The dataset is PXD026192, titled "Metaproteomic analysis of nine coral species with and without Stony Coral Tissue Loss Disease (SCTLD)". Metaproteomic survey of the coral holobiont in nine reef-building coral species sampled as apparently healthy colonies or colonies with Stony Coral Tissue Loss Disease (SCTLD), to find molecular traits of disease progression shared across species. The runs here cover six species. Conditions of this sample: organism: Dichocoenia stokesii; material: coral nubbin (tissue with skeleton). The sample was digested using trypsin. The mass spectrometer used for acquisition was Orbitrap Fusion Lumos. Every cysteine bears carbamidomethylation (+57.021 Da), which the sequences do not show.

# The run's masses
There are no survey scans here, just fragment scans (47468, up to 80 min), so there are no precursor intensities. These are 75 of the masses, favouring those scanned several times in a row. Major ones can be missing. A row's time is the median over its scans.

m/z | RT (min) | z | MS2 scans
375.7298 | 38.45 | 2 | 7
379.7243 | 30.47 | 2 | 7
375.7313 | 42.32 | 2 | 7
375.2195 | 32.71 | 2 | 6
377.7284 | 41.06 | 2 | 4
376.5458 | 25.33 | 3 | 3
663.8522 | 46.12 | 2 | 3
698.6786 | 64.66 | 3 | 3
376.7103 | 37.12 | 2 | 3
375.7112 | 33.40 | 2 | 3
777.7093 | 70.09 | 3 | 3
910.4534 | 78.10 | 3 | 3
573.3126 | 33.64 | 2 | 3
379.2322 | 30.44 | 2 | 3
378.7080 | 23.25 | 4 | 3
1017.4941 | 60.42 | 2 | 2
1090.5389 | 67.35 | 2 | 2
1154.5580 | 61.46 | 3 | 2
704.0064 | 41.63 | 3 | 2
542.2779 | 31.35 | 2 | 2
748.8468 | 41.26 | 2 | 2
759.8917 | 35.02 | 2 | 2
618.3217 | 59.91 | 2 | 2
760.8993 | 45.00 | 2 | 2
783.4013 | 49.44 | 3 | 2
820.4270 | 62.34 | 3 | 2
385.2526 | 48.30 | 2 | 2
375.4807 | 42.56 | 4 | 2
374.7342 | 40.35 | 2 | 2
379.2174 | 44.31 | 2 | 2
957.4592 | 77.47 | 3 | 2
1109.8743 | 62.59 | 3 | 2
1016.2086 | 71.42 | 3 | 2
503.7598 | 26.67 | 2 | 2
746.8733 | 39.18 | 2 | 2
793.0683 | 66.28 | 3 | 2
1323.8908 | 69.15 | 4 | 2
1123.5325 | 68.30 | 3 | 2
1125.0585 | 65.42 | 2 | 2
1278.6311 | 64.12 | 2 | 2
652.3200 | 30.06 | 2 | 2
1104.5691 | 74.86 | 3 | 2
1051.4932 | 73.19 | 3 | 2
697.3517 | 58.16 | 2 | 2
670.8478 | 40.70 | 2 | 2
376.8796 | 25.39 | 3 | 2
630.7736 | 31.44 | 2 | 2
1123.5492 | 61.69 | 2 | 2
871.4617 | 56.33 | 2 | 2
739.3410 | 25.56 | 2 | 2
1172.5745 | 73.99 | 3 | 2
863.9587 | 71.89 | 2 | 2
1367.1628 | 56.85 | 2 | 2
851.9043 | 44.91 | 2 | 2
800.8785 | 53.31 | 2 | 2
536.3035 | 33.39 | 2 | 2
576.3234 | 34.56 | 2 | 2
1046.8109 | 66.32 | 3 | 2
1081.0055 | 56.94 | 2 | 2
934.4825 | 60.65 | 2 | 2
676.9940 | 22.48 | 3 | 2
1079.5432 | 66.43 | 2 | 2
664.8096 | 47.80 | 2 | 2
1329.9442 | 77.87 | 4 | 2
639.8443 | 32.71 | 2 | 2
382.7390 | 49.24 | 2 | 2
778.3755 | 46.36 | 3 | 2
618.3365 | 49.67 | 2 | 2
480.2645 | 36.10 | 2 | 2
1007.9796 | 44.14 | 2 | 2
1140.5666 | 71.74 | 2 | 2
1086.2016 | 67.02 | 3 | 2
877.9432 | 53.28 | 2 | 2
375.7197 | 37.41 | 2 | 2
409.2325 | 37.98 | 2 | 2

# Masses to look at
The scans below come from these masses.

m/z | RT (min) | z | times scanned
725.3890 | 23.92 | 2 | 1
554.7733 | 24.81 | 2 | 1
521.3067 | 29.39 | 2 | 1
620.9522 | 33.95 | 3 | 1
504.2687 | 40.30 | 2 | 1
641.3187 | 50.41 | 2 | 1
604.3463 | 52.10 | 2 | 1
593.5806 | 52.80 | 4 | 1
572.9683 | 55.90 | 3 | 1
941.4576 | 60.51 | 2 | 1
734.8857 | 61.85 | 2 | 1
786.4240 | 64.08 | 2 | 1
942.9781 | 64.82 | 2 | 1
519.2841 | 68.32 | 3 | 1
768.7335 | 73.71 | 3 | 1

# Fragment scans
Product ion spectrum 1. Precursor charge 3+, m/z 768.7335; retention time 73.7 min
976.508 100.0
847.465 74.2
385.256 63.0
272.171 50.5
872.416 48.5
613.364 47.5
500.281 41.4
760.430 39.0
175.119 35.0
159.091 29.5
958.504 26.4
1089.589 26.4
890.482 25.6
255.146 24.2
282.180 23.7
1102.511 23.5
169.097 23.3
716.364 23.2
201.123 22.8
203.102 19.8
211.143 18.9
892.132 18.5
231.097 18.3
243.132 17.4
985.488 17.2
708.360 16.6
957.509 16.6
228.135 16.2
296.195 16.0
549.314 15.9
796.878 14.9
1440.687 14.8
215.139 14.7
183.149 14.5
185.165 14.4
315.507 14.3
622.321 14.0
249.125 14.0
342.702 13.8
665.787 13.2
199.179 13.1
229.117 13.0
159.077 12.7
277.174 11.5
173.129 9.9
What each peak is:
175.119 → y1 +R
272.171 → y2 +P
385.256 → y3 +L
500.281 → y4 +D
613.364 → y5 +L
760.430 → y6 +F
847.465 → y7 +S
976.508 → y8 +E
1089.589 → y9 +I
243.132 → b2 +VE(+14.02)
716.364 → b7
1102.511 → b11
255.146 → y2-NH3
958.504 → y8-H2O
215.139 → a2
159.077 → TG internal
169.097 → PA internal
183.149 → LP-CO internal
201.123 → DL-CO internal
211.143 → LP internal
229.117 → DL internal
Potential peptides:
* VE(+14.02)PATGFVDGDLIESFLDLPR, 55%
* VEPATGFVDGD(+14.02)LIESFLDLPR, 15%
* VEPATGFVD(+14.02)GDLIESFLDLPR, 15%
* none of these, 15%
The site of the modification is ambiguous.

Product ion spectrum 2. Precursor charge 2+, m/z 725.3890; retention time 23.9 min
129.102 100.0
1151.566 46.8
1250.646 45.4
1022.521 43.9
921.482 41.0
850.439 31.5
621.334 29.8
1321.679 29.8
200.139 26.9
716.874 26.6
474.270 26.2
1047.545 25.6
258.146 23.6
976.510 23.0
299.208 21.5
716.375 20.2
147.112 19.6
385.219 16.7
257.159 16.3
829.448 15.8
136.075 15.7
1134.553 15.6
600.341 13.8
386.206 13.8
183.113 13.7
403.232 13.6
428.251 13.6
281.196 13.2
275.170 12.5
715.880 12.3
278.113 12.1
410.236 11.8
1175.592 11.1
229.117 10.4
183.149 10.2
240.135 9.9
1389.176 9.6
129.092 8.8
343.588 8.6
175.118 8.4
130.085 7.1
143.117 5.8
What each peak is: none
Potential peptides: no confident match

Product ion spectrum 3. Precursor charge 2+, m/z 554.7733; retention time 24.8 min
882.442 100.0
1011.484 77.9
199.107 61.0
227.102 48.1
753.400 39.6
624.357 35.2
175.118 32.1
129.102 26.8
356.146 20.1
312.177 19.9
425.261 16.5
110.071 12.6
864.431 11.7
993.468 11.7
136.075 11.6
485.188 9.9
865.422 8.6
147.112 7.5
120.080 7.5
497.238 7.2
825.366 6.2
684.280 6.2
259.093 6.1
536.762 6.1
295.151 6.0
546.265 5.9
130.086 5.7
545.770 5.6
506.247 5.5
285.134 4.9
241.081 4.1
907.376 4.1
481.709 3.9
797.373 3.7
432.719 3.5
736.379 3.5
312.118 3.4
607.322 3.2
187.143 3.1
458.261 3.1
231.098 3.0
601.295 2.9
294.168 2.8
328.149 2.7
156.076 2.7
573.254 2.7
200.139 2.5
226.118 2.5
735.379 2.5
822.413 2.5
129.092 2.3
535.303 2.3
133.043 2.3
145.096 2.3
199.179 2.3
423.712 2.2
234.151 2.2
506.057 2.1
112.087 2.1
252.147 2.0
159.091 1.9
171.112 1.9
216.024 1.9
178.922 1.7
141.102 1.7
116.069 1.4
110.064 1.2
What each peak is:
175.118 → y1 +R
312.177 → y2 +H
425.261 → y3 +I
624.357 → y5 +AQ
753.400 → y6 +E
882.442 → y7 +E
1011.484 → y8 +E
506.247 → y8++
227.102 → b2 +PE
356.146 → b3 +E
485.188 → b4 +E
684.280 → b6 +AQ
797.373 → b7 +I
294.168 → y2-H2O
295.151 → y2-NH3
736.379 → y6-NH3
864.431 → y7-H2O
865.422 → y7-NH3
432.719 → y7-H2O++
993.468 → y8-H2O
497.238 → y8-H2O++
199.107 → a2
328.149 → a3
545.770 → prec-H2O++
231.098 → EE-CO internal
241.081 → EE-H2O internal
259.093 → EE internal
110.071 → imm. H
112.087 → imm. R-NH3
Potential peptides:
* PEEEAQIHR, 99%

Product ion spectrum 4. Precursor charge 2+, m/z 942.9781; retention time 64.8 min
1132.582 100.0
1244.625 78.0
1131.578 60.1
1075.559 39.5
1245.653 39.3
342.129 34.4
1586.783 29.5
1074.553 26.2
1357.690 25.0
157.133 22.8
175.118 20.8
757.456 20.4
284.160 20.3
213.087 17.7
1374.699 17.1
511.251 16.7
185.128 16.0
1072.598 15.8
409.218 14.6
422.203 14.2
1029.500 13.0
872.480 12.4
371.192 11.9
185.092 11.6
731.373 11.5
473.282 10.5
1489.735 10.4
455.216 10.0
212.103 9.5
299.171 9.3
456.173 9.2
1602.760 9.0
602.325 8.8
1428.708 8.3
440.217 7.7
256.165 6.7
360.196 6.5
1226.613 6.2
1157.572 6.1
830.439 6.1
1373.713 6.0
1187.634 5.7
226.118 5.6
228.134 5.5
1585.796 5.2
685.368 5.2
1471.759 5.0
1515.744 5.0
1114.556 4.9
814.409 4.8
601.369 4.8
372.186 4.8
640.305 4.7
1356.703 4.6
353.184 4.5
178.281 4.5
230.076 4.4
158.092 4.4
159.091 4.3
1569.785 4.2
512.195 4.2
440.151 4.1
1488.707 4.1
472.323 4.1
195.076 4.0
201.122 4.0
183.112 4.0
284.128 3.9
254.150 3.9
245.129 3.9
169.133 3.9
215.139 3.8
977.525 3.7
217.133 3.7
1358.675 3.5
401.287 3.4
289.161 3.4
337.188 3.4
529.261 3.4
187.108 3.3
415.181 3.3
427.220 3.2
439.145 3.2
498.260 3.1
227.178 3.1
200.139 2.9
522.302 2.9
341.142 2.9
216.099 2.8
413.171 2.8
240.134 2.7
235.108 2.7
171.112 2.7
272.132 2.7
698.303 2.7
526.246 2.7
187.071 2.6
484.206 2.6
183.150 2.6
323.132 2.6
What each peak is:
175.118 → y1 +R
1075.559 → y9
1132.582 → y10 +G
1245.653 → y11 +I
1374.699 → y12 +E
1488.707 → y13 +N
1585.796 → y14 +P
185.128 → b2 +AL
511.251 → b5 +DPN
640.305 → b6 +E
158.092 → y1-NH3
272.132 → y2-H2O
814.409 → y7-NH3
529.261 → y9-H2O++
1114.556 → y10-H2O
1356.703 → y12-H2O
1357.690 → y12-NH3
157.133 → a2
440.217 → LDPN internal
456.173 → DPNE internal
Potential peptides:
* ALDPNEIGPFVEELADR, 90%

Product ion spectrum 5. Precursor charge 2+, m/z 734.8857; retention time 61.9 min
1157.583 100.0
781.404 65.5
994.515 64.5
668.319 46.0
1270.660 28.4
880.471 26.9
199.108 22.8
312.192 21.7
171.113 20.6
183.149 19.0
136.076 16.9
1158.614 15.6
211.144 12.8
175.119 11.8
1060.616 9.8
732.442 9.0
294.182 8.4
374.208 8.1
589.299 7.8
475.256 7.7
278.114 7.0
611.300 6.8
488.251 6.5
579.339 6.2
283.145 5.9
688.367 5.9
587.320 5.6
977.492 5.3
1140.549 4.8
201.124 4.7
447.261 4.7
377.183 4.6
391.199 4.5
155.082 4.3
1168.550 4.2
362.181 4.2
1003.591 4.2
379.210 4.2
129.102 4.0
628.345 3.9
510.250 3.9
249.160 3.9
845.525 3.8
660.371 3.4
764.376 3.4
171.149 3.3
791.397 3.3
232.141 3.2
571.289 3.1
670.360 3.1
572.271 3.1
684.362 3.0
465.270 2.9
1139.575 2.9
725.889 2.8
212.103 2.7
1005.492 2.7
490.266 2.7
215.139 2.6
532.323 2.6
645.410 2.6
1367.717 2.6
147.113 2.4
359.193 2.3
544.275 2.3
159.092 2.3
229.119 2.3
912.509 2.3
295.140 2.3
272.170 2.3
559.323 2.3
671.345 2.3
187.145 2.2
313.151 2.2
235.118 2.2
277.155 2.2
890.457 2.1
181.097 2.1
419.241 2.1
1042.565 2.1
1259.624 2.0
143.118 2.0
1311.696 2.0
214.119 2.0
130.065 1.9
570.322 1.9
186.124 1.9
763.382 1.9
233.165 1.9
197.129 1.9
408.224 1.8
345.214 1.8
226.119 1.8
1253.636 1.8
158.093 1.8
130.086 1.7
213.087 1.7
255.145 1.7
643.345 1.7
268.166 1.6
What each peak is: none
Potential peptides: no reliable match

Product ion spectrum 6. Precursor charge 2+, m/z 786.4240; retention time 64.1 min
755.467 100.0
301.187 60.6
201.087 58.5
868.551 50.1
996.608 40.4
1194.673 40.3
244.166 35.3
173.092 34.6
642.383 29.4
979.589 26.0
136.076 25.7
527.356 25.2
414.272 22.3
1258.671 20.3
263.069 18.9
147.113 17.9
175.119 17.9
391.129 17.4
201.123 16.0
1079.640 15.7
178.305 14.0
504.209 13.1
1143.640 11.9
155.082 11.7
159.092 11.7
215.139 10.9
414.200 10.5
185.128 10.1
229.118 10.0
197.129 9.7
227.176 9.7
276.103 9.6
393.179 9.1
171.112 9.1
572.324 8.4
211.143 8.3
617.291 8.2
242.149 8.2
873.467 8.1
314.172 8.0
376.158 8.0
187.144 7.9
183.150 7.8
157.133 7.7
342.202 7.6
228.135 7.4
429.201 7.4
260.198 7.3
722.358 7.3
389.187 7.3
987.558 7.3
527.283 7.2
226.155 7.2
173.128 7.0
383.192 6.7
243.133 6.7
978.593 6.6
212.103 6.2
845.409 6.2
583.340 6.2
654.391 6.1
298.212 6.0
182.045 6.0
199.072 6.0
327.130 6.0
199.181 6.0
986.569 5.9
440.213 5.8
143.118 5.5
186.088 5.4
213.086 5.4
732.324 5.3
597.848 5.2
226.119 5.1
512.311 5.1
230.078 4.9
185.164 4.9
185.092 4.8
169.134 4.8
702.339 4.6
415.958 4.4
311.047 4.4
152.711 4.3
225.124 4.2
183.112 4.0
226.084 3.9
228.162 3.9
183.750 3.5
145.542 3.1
What each peak is:
147.113 → y1 +K
244.166 → y2 +P
301.187 → y3 +G
414.272 → y4 +L
527.356 → y5 +L
642.383 → y6 +D
755.467 → y7 +L
868.551 → y8 +I
996.608 → y9 +Q
1143.640 → y10 +M(+15.99)
572.324 → y10++
1258.671 → y11 +D
201.087 → b2 +AE
314.172 → b3 +I
429.201 → b4 +D
226.155 → y2-H2O
978.593 → y9-H2O
979.589 → y9-NH3
1079.640 → y10-CH4SO
1194.673 → y11-CH4SO
173.092 → a2
143.118 → LG-CO internal
155.082 → GP internal
171.112 → LG internal
199.181 → IL-CO internal
201.123 → ID-CO internal
215.139 → EI-CO internal
225.124 → EI-H2O internal
227.176 → IL internal
229.118 → ID internal
242.149 → QI internal
243.133 → EI internal
263.069 → DM(+15.99) internal
276.103 → M(+15.99)Q internal
342.202 → ILD internal
389.187 → M(+15.99)QI internal
391.129 → DM(+15.99)Q internal
504.209 → IDM(+15.99)Q internal
Potential peptides:
* AEIDM(+15.99)QILDLLGPK, 99%

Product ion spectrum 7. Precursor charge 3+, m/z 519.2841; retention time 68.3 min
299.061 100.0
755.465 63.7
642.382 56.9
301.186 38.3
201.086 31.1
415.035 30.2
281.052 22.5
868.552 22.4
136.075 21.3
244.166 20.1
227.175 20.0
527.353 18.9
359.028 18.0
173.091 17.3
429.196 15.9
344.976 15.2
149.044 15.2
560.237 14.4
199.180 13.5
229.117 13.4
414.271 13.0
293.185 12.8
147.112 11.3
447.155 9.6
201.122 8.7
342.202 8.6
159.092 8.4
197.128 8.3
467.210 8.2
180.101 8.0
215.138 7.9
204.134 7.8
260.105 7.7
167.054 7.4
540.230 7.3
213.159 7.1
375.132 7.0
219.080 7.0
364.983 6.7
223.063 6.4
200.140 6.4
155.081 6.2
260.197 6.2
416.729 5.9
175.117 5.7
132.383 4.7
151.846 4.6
Compared with scan 6, the neutral mass is about 16.00 Da lighter. Shared peaks include that scan's y1, y2, y3, y4, y5, y6, y7 and y8.
What each peak is:
147.112 → y1 +K
244.166 → y2 +P
301.186 → y3 +G
414.271 → y4 +L
527.353 → y5 +L
642.382 → y6 +D
755.465 → y7 +L
868.552 → y8 +I
201.086 → b2 +AE
429.196 → b4 +ID
560.237 → b5 +M
173.091 → a2
155.081 → GP internal
199.180 → IL-CO internal
201.122 → ID-CO internal
227.175 → IL internal
229.117 → ID internal
260.105 → MQ internal
342.202 → ILD internal
375.132 → DMQ internal
Potential peptides:
* AEIDMQILDLLGPK, 99%

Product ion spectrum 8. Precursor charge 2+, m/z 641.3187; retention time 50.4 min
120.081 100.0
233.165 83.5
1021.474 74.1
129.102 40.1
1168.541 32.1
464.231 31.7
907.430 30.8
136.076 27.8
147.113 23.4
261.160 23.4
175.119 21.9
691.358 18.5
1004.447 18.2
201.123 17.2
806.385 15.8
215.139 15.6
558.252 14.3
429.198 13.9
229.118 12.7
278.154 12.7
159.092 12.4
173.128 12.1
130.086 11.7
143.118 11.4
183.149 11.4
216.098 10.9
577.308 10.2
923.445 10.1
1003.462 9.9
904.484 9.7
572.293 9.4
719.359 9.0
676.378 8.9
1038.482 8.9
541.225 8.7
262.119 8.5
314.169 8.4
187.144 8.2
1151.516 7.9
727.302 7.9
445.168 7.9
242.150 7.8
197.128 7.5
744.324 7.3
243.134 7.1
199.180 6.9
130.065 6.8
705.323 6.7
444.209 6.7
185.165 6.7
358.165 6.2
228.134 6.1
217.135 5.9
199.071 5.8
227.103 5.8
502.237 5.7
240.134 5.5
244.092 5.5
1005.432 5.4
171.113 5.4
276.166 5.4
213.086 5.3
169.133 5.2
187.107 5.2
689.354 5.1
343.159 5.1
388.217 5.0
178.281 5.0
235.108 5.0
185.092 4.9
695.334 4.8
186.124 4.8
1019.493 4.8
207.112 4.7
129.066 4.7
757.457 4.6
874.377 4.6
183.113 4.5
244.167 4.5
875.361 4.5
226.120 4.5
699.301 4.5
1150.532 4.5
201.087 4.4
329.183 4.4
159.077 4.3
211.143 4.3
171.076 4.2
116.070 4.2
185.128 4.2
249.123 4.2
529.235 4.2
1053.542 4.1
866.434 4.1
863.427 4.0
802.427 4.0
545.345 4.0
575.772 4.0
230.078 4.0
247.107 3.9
What each peak is:
147.113 → y1 +K
278.154 → y2 +M
464.231 → y3 +W
691.358 → y5 +NL
806.385 → y6 +N(+0.98)
907.430 → y7 +T
1021.474 → y8 +N
1168.541 → y9 +F
261.160 → b2 +IF
705.323 → b6
129.102 → y1-H2O
130.086 → y1-NH3
1003.462 → y8-H2O
1004.447 → y8-NH3
502.237 → y8-H2O++
1150.532 → y9-H2O
1151.516 → y9-NH3
575.772 → y9-H2O++
233.165 → a2
216.098 → NT internal
228.134 → NL internal
230.078 → N(+0.98)N internal
262.119 → FN internal
343.159 → N(+0.98)NL internal
444.209 → TN(+0.98)NL internal
445.168 → NTN(+0.98)N internal
529.235 → N(+0.98)NLW internal
120.081 → imm. F
159.092 → imm. W
Potential peptides:
* IFNTN(+0.98)NLWMK, 95%

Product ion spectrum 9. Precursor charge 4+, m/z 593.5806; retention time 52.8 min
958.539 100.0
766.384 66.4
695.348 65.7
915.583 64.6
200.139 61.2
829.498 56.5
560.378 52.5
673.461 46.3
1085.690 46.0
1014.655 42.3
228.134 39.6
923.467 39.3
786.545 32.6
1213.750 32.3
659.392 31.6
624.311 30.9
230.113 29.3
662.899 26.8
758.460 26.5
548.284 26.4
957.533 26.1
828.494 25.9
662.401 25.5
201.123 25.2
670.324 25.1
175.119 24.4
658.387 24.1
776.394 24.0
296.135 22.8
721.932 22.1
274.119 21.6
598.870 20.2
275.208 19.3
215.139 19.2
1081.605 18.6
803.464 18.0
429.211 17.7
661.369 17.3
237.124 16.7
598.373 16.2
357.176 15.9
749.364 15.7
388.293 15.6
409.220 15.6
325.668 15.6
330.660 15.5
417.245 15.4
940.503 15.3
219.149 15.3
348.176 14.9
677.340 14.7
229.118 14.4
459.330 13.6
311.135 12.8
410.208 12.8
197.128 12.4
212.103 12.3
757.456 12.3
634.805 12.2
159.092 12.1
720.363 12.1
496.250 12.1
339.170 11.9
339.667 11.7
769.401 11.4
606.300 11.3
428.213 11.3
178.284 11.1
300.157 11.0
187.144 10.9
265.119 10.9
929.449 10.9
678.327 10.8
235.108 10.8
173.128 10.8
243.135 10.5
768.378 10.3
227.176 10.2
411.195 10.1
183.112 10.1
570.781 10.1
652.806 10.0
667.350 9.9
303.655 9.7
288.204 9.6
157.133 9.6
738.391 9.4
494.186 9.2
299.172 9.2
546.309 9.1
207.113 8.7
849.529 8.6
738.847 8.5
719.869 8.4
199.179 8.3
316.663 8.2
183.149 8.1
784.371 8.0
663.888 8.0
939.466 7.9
What each peak is:
275.208 → y2 +KK
388.293 → y3 +L
459.330 → y4 +A
560.378 → y5 +T
673.461 → y6 +L
786.545 → y7 +I
915.583 → y8 +E
1014.655 → y9 +V
1085.690 → y10 +A
1213.750 → y11 +Q
721.932 → y13++ +TQ
803.464 → y14++ +Y
296.135 → b3 +TGH
409.220 → b4 +L
496.250 → b5 +S
624.311 → b6 +Q
695.348 → b7 +A
348.176 → b7++
766.384 → b8 +A
929.449 → b9 +Y
598.373 → y11-H2O++
598.870 → y11-NH3++
662.401 → y12-H2O++
662.899 → y12-NH3++
606.300 → b6-H2O
303.655 → b6-H2O++
677.340 → b7-H2O
678.327 → b7-NH3
339.170 → b7-H2O++
339.667 → b7-NH3++
749.364 → b8-NH3
570.781 → b11-H2O++
634.805 → b12-H2O++
670.324 → b13-H2O++
784.371 → b15-H2O++
667.350 → a7
738.391 → a8
173.128 → LS-CO internal
183.112 → LS-H2O internal
187.144 → LT-CO internal
197.128 → LT-H2O internal
199.179 → IL-CO internal
201.123 → LS internal
207.113 → AY-CO internal
212.103 → TQ-H2O internal
215.139 → LT internal
227.176 → IL internal
229.118 → VE internal
230.113 → TQ internal
235.108 → AY internal
237.124 → YT-CO internal
243.135 → EI internal
265.119 → YT internal
299.172 → QAV internal
300.157 → AVE internal
428.213 → QAVE internal
429.211 → TQQA internal
Potential peptides:
* TGHLSQAAYTQQAVEILTALKK, 99%

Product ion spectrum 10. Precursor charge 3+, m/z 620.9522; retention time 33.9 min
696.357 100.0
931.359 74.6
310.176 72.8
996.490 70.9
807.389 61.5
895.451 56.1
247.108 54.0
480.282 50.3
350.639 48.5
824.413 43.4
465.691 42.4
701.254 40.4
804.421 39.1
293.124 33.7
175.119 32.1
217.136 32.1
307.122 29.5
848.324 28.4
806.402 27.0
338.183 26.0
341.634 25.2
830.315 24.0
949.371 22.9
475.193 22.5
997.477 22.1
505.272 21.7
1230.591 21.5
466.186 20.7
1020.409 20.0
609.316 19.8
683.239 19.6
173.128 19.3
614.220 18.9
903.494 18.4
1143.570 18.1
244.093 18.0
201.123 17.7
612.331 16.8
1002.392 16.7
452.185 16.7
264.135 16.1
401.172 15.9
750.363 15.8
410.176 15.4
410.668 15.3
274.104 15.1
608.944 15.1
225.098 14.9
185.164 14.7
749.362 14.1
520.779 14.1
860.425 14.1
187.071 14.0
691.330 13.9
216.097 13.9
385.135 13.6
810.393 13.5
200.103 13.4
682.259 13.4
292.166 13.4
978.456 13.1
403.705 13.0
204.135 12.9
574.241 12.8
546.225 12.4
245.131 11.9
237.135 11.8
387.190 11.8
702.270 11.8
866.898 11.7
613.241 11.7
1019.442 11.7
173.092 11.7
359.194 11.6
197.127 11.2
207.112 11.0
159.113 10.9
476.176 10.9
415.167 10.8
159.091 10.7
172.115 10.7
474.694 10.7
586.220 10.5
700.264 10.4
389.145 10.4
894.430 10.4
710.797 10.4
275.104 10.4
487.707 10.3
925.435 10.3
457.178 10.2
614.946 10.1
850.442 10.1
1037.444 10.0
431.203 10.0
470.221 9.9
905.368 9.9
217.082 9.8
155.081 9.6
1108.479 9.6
What each peak is:
310.176 → y2 +YK
480.282 → y4 +GI
696.357 → y6 +TD
824.413 → y7 +Q
895.451 → y8 +A
996.490 → y9 +T
1143.570 → y10 +F
1230.591 → y11 +S
866.898 → y15++
1037.444 → b9
292.166 → y2-H2O
806.402 → y7-H2O
807.389 → y7-NH3
403.705 → y7-H2O++
275.104 → b2-NH3
389.145 → b3-H2O
476.176 → b4-H2O
613.241 → b5-H2O
614.220 → b5-NH3
307.122 → b5-H2O++
700.264 → b6-H2O
701.254 → b6-NH3
350.639 → b6-H2O++
848.324 → b7-NH3
949.371 → b8-NH3
474.694 → b8-H2O++
475.193 → b8-NH3++
1020.409 → b9-NH3
574.241 → b10-H2O++
710.797 → b13-H2O++
264.135 → a2
614.946 → prec-H2O+++
155.081 → TA-H2O internal
173.092 → TA internal
200.103 → AQ internal
217.082 → TD internal
225.098 → SH internal
274.104 → TDG internal
387.190 → TDGI internal
Potential peptides:
* QYDSHSFTAQTDGIYK, 99%

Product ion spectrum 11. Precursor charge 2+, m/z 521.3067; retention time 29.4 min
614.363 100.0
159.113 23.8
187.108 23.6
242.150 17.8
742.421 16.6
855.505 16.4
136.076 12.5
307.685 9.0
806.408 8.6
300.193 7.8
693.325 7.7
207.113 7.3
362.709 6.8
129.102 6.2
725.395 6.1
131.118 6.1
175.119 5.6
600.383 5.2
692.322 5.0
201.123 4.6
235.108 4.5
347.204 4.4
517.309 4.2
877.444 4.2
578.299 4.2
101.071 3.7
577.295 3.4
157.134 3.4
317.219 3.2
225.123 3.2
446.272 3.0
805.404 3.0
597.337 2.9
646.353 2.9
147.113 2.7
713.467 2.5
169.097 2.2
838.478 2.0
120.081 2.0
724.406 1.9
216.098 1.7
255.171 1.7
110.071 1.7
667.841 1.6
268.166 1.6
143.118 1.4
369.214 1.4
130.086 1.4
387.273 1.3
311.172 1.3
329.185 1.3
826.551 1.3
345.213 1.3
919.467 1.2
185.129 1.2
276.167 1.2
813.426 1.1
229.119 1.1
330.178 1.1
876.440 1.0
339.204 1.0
What each peak is:
175.119 → y1 +R
276.167 → y2 +T
347.204 → y3 +A
446.272 → y4 +V
517.309 → y5 +A
614.363 → y6 +P
307.685 → y6++
742.421 → y7 +Q
855.505 → y8 +L
187.108 → b2 +SV
300.193 → b3 +L
330.178 → y3-NH3
597.337 → y6-NH3
724.406 → y7-H2O
725.395 → y7-NH3
362.709 → y7-H2O++
838.478 → y8-NH3
169.097 → b2-H2O
159.113 → a2
242.150 → LQ internal
268.166 → PAV internal
339.204 → LQP internal
101.071 → imm. Q
Potential peptides:
* SVLQPAVATR, 99%
Likely interfering peptide: YAIDSEVSR (2+), giving b2 235.108, y5 577.295, y6 692.322, y7 805.404, y8 876.440

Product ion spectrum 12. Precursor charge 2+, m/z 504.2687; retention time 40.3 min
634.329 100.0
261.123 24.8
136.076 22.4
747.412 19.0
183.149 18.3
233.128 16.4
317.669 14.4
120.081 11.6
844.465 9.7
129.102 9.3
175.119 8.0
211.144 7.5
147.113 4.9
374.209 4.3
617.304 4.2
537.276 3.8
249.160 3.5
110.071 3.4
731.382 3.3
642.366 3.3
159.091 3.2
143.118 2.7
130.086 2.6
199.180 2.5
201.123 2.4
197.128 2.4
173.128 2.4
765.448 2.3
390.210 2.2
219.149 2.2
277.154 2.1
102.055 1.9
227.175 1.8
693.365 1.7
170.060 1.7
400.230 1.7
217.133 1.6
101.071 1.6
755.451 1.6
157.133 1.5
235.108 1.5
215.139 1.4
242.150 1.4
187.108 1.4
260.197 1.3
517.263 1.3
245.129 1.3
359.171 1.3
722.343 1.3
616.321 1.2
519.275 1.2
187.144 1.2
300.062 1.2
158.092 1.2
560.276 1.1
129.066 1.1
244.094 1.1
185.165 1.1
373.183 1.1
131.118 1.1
What each peak is:
175.119 → y1 +R
390.210 → y3 +NT
537.276 → y4 +F
634.329 → y5 +P
317.669 → y5++
747.412 → y6 +I
844.465 → y7 +P
261.123 → b2 +YP
374.209 → b3 +I
158.092 → y1-NH3
373.183 → y3-NH3
616.321 → y5-H2O
617.304 → y5-NH3
233.128 → a2
183.149 → PI-CO internal
211.144 → PI internal
217.133 → PF-CO internal
245.129 → PF internal
359.171 → PFN internal
120.081 → imm. F
136.076 → imm. Y
Potential peptides:
* YPIPFNTR, 99%

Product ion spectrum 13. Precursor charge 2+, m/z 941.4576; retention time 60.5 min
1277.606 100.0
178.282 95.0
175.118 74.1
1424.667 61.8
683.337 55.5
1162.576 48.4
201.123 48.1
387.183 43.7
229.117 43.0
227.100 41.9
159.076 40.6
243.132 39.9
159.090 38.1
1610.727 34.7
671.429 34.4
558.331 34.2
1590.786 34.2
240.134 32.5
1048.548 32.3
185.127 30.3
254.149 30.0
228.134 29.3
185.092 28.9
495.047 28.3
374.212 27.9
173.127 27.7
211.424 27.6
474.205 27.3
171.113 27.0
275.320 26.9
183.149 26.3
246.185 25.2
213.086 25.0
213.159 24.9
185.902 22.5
What each peak is:
175.118 → y1 +R
374.212 → y3 +AQ
558.331 → y5 +AL
671.429 → y6 +I
1048.548 → y9 +FDN(+0.98)
1162.576 → y10 +N
1277.606 → y11 +D
1424.667 → y12 +F
1610.727 → y14 +DA
159.076 → b2 +AS
387.183 → b4 +ID
254.149 → b3-H2O
173.127 → SI-CO internal
185.127 → IA internal
201.123 → SI internal
229.117 → ID internal
Potential peptides:
* ASIDAFDNFDN(+0.98)IALAQR, 85%
* ASIDAFDN(+0.98)FDNIALAQR, 5%
The site of the modification is ambiguous.

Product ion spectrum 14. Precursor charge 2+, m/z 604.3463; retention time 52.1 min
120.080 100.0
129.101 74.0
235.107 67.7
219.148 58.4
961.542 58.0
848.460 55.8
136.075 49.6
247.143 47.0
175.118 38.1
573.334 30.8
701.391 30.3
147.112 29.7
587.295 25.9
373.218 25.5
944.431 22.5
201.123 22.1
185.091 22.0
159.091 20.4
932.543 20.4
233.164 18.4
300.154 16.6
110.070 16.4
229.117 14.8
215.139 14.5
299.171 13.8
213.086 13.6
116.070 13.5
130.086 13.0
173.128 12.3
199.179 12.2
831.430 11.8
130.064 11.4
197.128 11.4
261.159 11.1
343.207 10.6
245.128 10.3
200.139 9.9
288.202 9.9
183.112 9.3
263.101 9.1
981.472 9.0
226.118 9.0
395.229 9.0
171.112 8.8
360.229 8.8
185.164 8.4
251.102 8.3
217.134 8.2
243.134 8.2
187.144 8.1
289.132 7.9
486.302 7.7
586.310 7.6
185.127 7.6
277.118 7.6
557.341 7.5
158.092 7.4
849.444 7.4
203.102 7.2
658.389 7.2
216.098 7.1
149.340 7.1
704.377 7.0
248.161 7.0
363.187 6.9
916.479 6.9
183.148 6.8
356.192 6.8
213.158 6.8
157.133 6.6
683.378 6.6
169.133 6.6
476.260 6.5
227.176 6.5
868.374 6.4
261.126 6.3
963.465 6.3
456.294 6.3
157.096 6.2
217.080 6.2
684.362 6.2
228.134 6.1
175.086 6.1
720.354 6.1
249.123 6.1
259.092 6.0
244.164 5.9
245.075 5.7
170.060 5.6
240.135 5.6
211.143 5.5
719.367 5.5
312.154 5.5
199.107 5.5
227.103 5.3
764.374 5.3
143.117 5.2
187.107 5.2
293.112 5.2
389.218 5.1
What each peak is:
175.118 → y1 +R
373.218 → y3 +PT
486.302 → y4 +I
573.334 → y5 +S
701.391 → y6 +Q
848.460 → y7 +F
961.542 → y8 +L
247.143 → b2 +FV
360.229 → b3 +L
158.092 → y1-NH3
356.192 → y3-NH3
683.378 → y6-H2O
684.362 → y6-NH3
831.430 → y7-NH3
704.377 → b6-H2O
219.148 → a2
389.218 → LFQ internal
120.080 → imm. F
Potential peptides:
* FVLFQSIPTR, 99%

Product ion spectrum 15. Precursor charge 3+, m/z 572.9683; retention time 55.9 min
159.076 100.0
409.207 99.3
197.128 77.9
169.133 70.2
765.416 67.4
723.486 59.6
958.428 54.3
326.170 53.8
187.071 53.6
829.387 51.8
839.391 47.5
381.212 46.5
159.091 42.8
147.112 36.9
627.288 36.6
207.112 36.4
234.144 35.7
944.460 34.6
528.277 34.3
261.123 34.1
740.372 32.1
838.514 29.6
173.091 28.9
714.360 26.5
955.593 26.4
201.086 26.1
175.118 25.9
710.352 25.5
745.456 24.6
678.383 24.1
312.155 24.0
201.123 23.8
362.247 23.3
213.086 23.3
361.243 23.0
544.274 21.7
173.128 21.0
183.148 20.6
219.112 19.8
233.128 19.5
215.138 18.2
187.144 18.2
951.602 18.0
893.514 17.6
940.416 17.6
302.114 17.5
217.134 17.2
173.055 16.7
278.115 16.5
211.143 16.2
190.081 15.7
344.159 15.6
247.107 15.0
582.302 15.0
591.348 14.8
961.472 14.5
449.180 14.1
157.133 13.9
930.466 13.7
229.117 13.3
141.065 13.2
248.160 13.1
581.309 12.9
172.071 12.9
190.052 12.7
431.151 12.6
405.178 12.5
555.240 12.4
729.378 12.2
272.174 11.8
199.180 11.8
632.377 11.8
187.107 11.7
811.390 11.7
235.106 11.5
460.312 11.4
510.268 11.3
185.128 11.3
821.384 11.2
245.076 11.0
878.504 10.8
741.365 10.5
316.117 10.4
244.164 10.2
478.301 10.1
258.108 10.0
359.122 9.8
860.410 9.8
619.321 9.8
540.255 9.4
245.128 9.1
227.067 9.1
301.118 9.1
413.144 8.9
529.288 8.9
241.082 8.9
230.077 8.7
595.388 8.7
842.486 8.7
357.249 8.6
What each peak is:
147.112 → y1 +K
248.160 → y2 +T
361.243 → y3 +L
460.312 → y4 +V
591.348 → y5 +M
678.383 → y6 +S
765.416 → y7 +S
878.504 → y8 +I
510.268 → b4
581.309 → b5 +A
710.352 → b6 +E
839.391 → b7 +E
821.384 → b7-H2O
Potential peptides:
* KSFFAEEISSMVLTK, 90%

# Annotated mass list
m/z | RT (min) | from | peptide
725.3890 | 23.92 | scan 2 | not assigned
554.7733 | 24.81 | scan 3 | PEEEAQIHR
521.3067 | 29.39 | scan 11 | SVLQPAVATR
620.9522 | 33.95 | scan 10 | QYDSHSFTAQTDGIYK
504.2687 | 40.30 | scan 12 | YPIPFNTR
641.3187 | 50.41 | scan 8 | IFNTN(+0.98)NLWMK
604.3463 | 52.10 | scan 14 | FVLFQSIPTR
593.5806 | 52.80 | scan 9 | TGHLSQAAYTQQAVEILTALKK
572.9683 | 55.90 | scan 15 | KSFFAEEISSMVLTK
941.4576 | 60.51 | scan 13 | ASIDAFDNFDN(+0.98)IALAQR (site uncertain)
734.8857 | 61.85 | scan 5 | not assigned
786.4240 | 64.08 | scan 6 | AEIDM(+15.99)QILDLLGPK
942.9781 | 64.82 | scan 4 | ALDPNEIGPFVEELADR
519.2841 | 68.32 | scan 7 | AEIDMQILDLLGPK
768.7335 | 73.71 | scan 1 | VE(+14.02)PATGFVDGDLIESFLDLPR (site uncertain)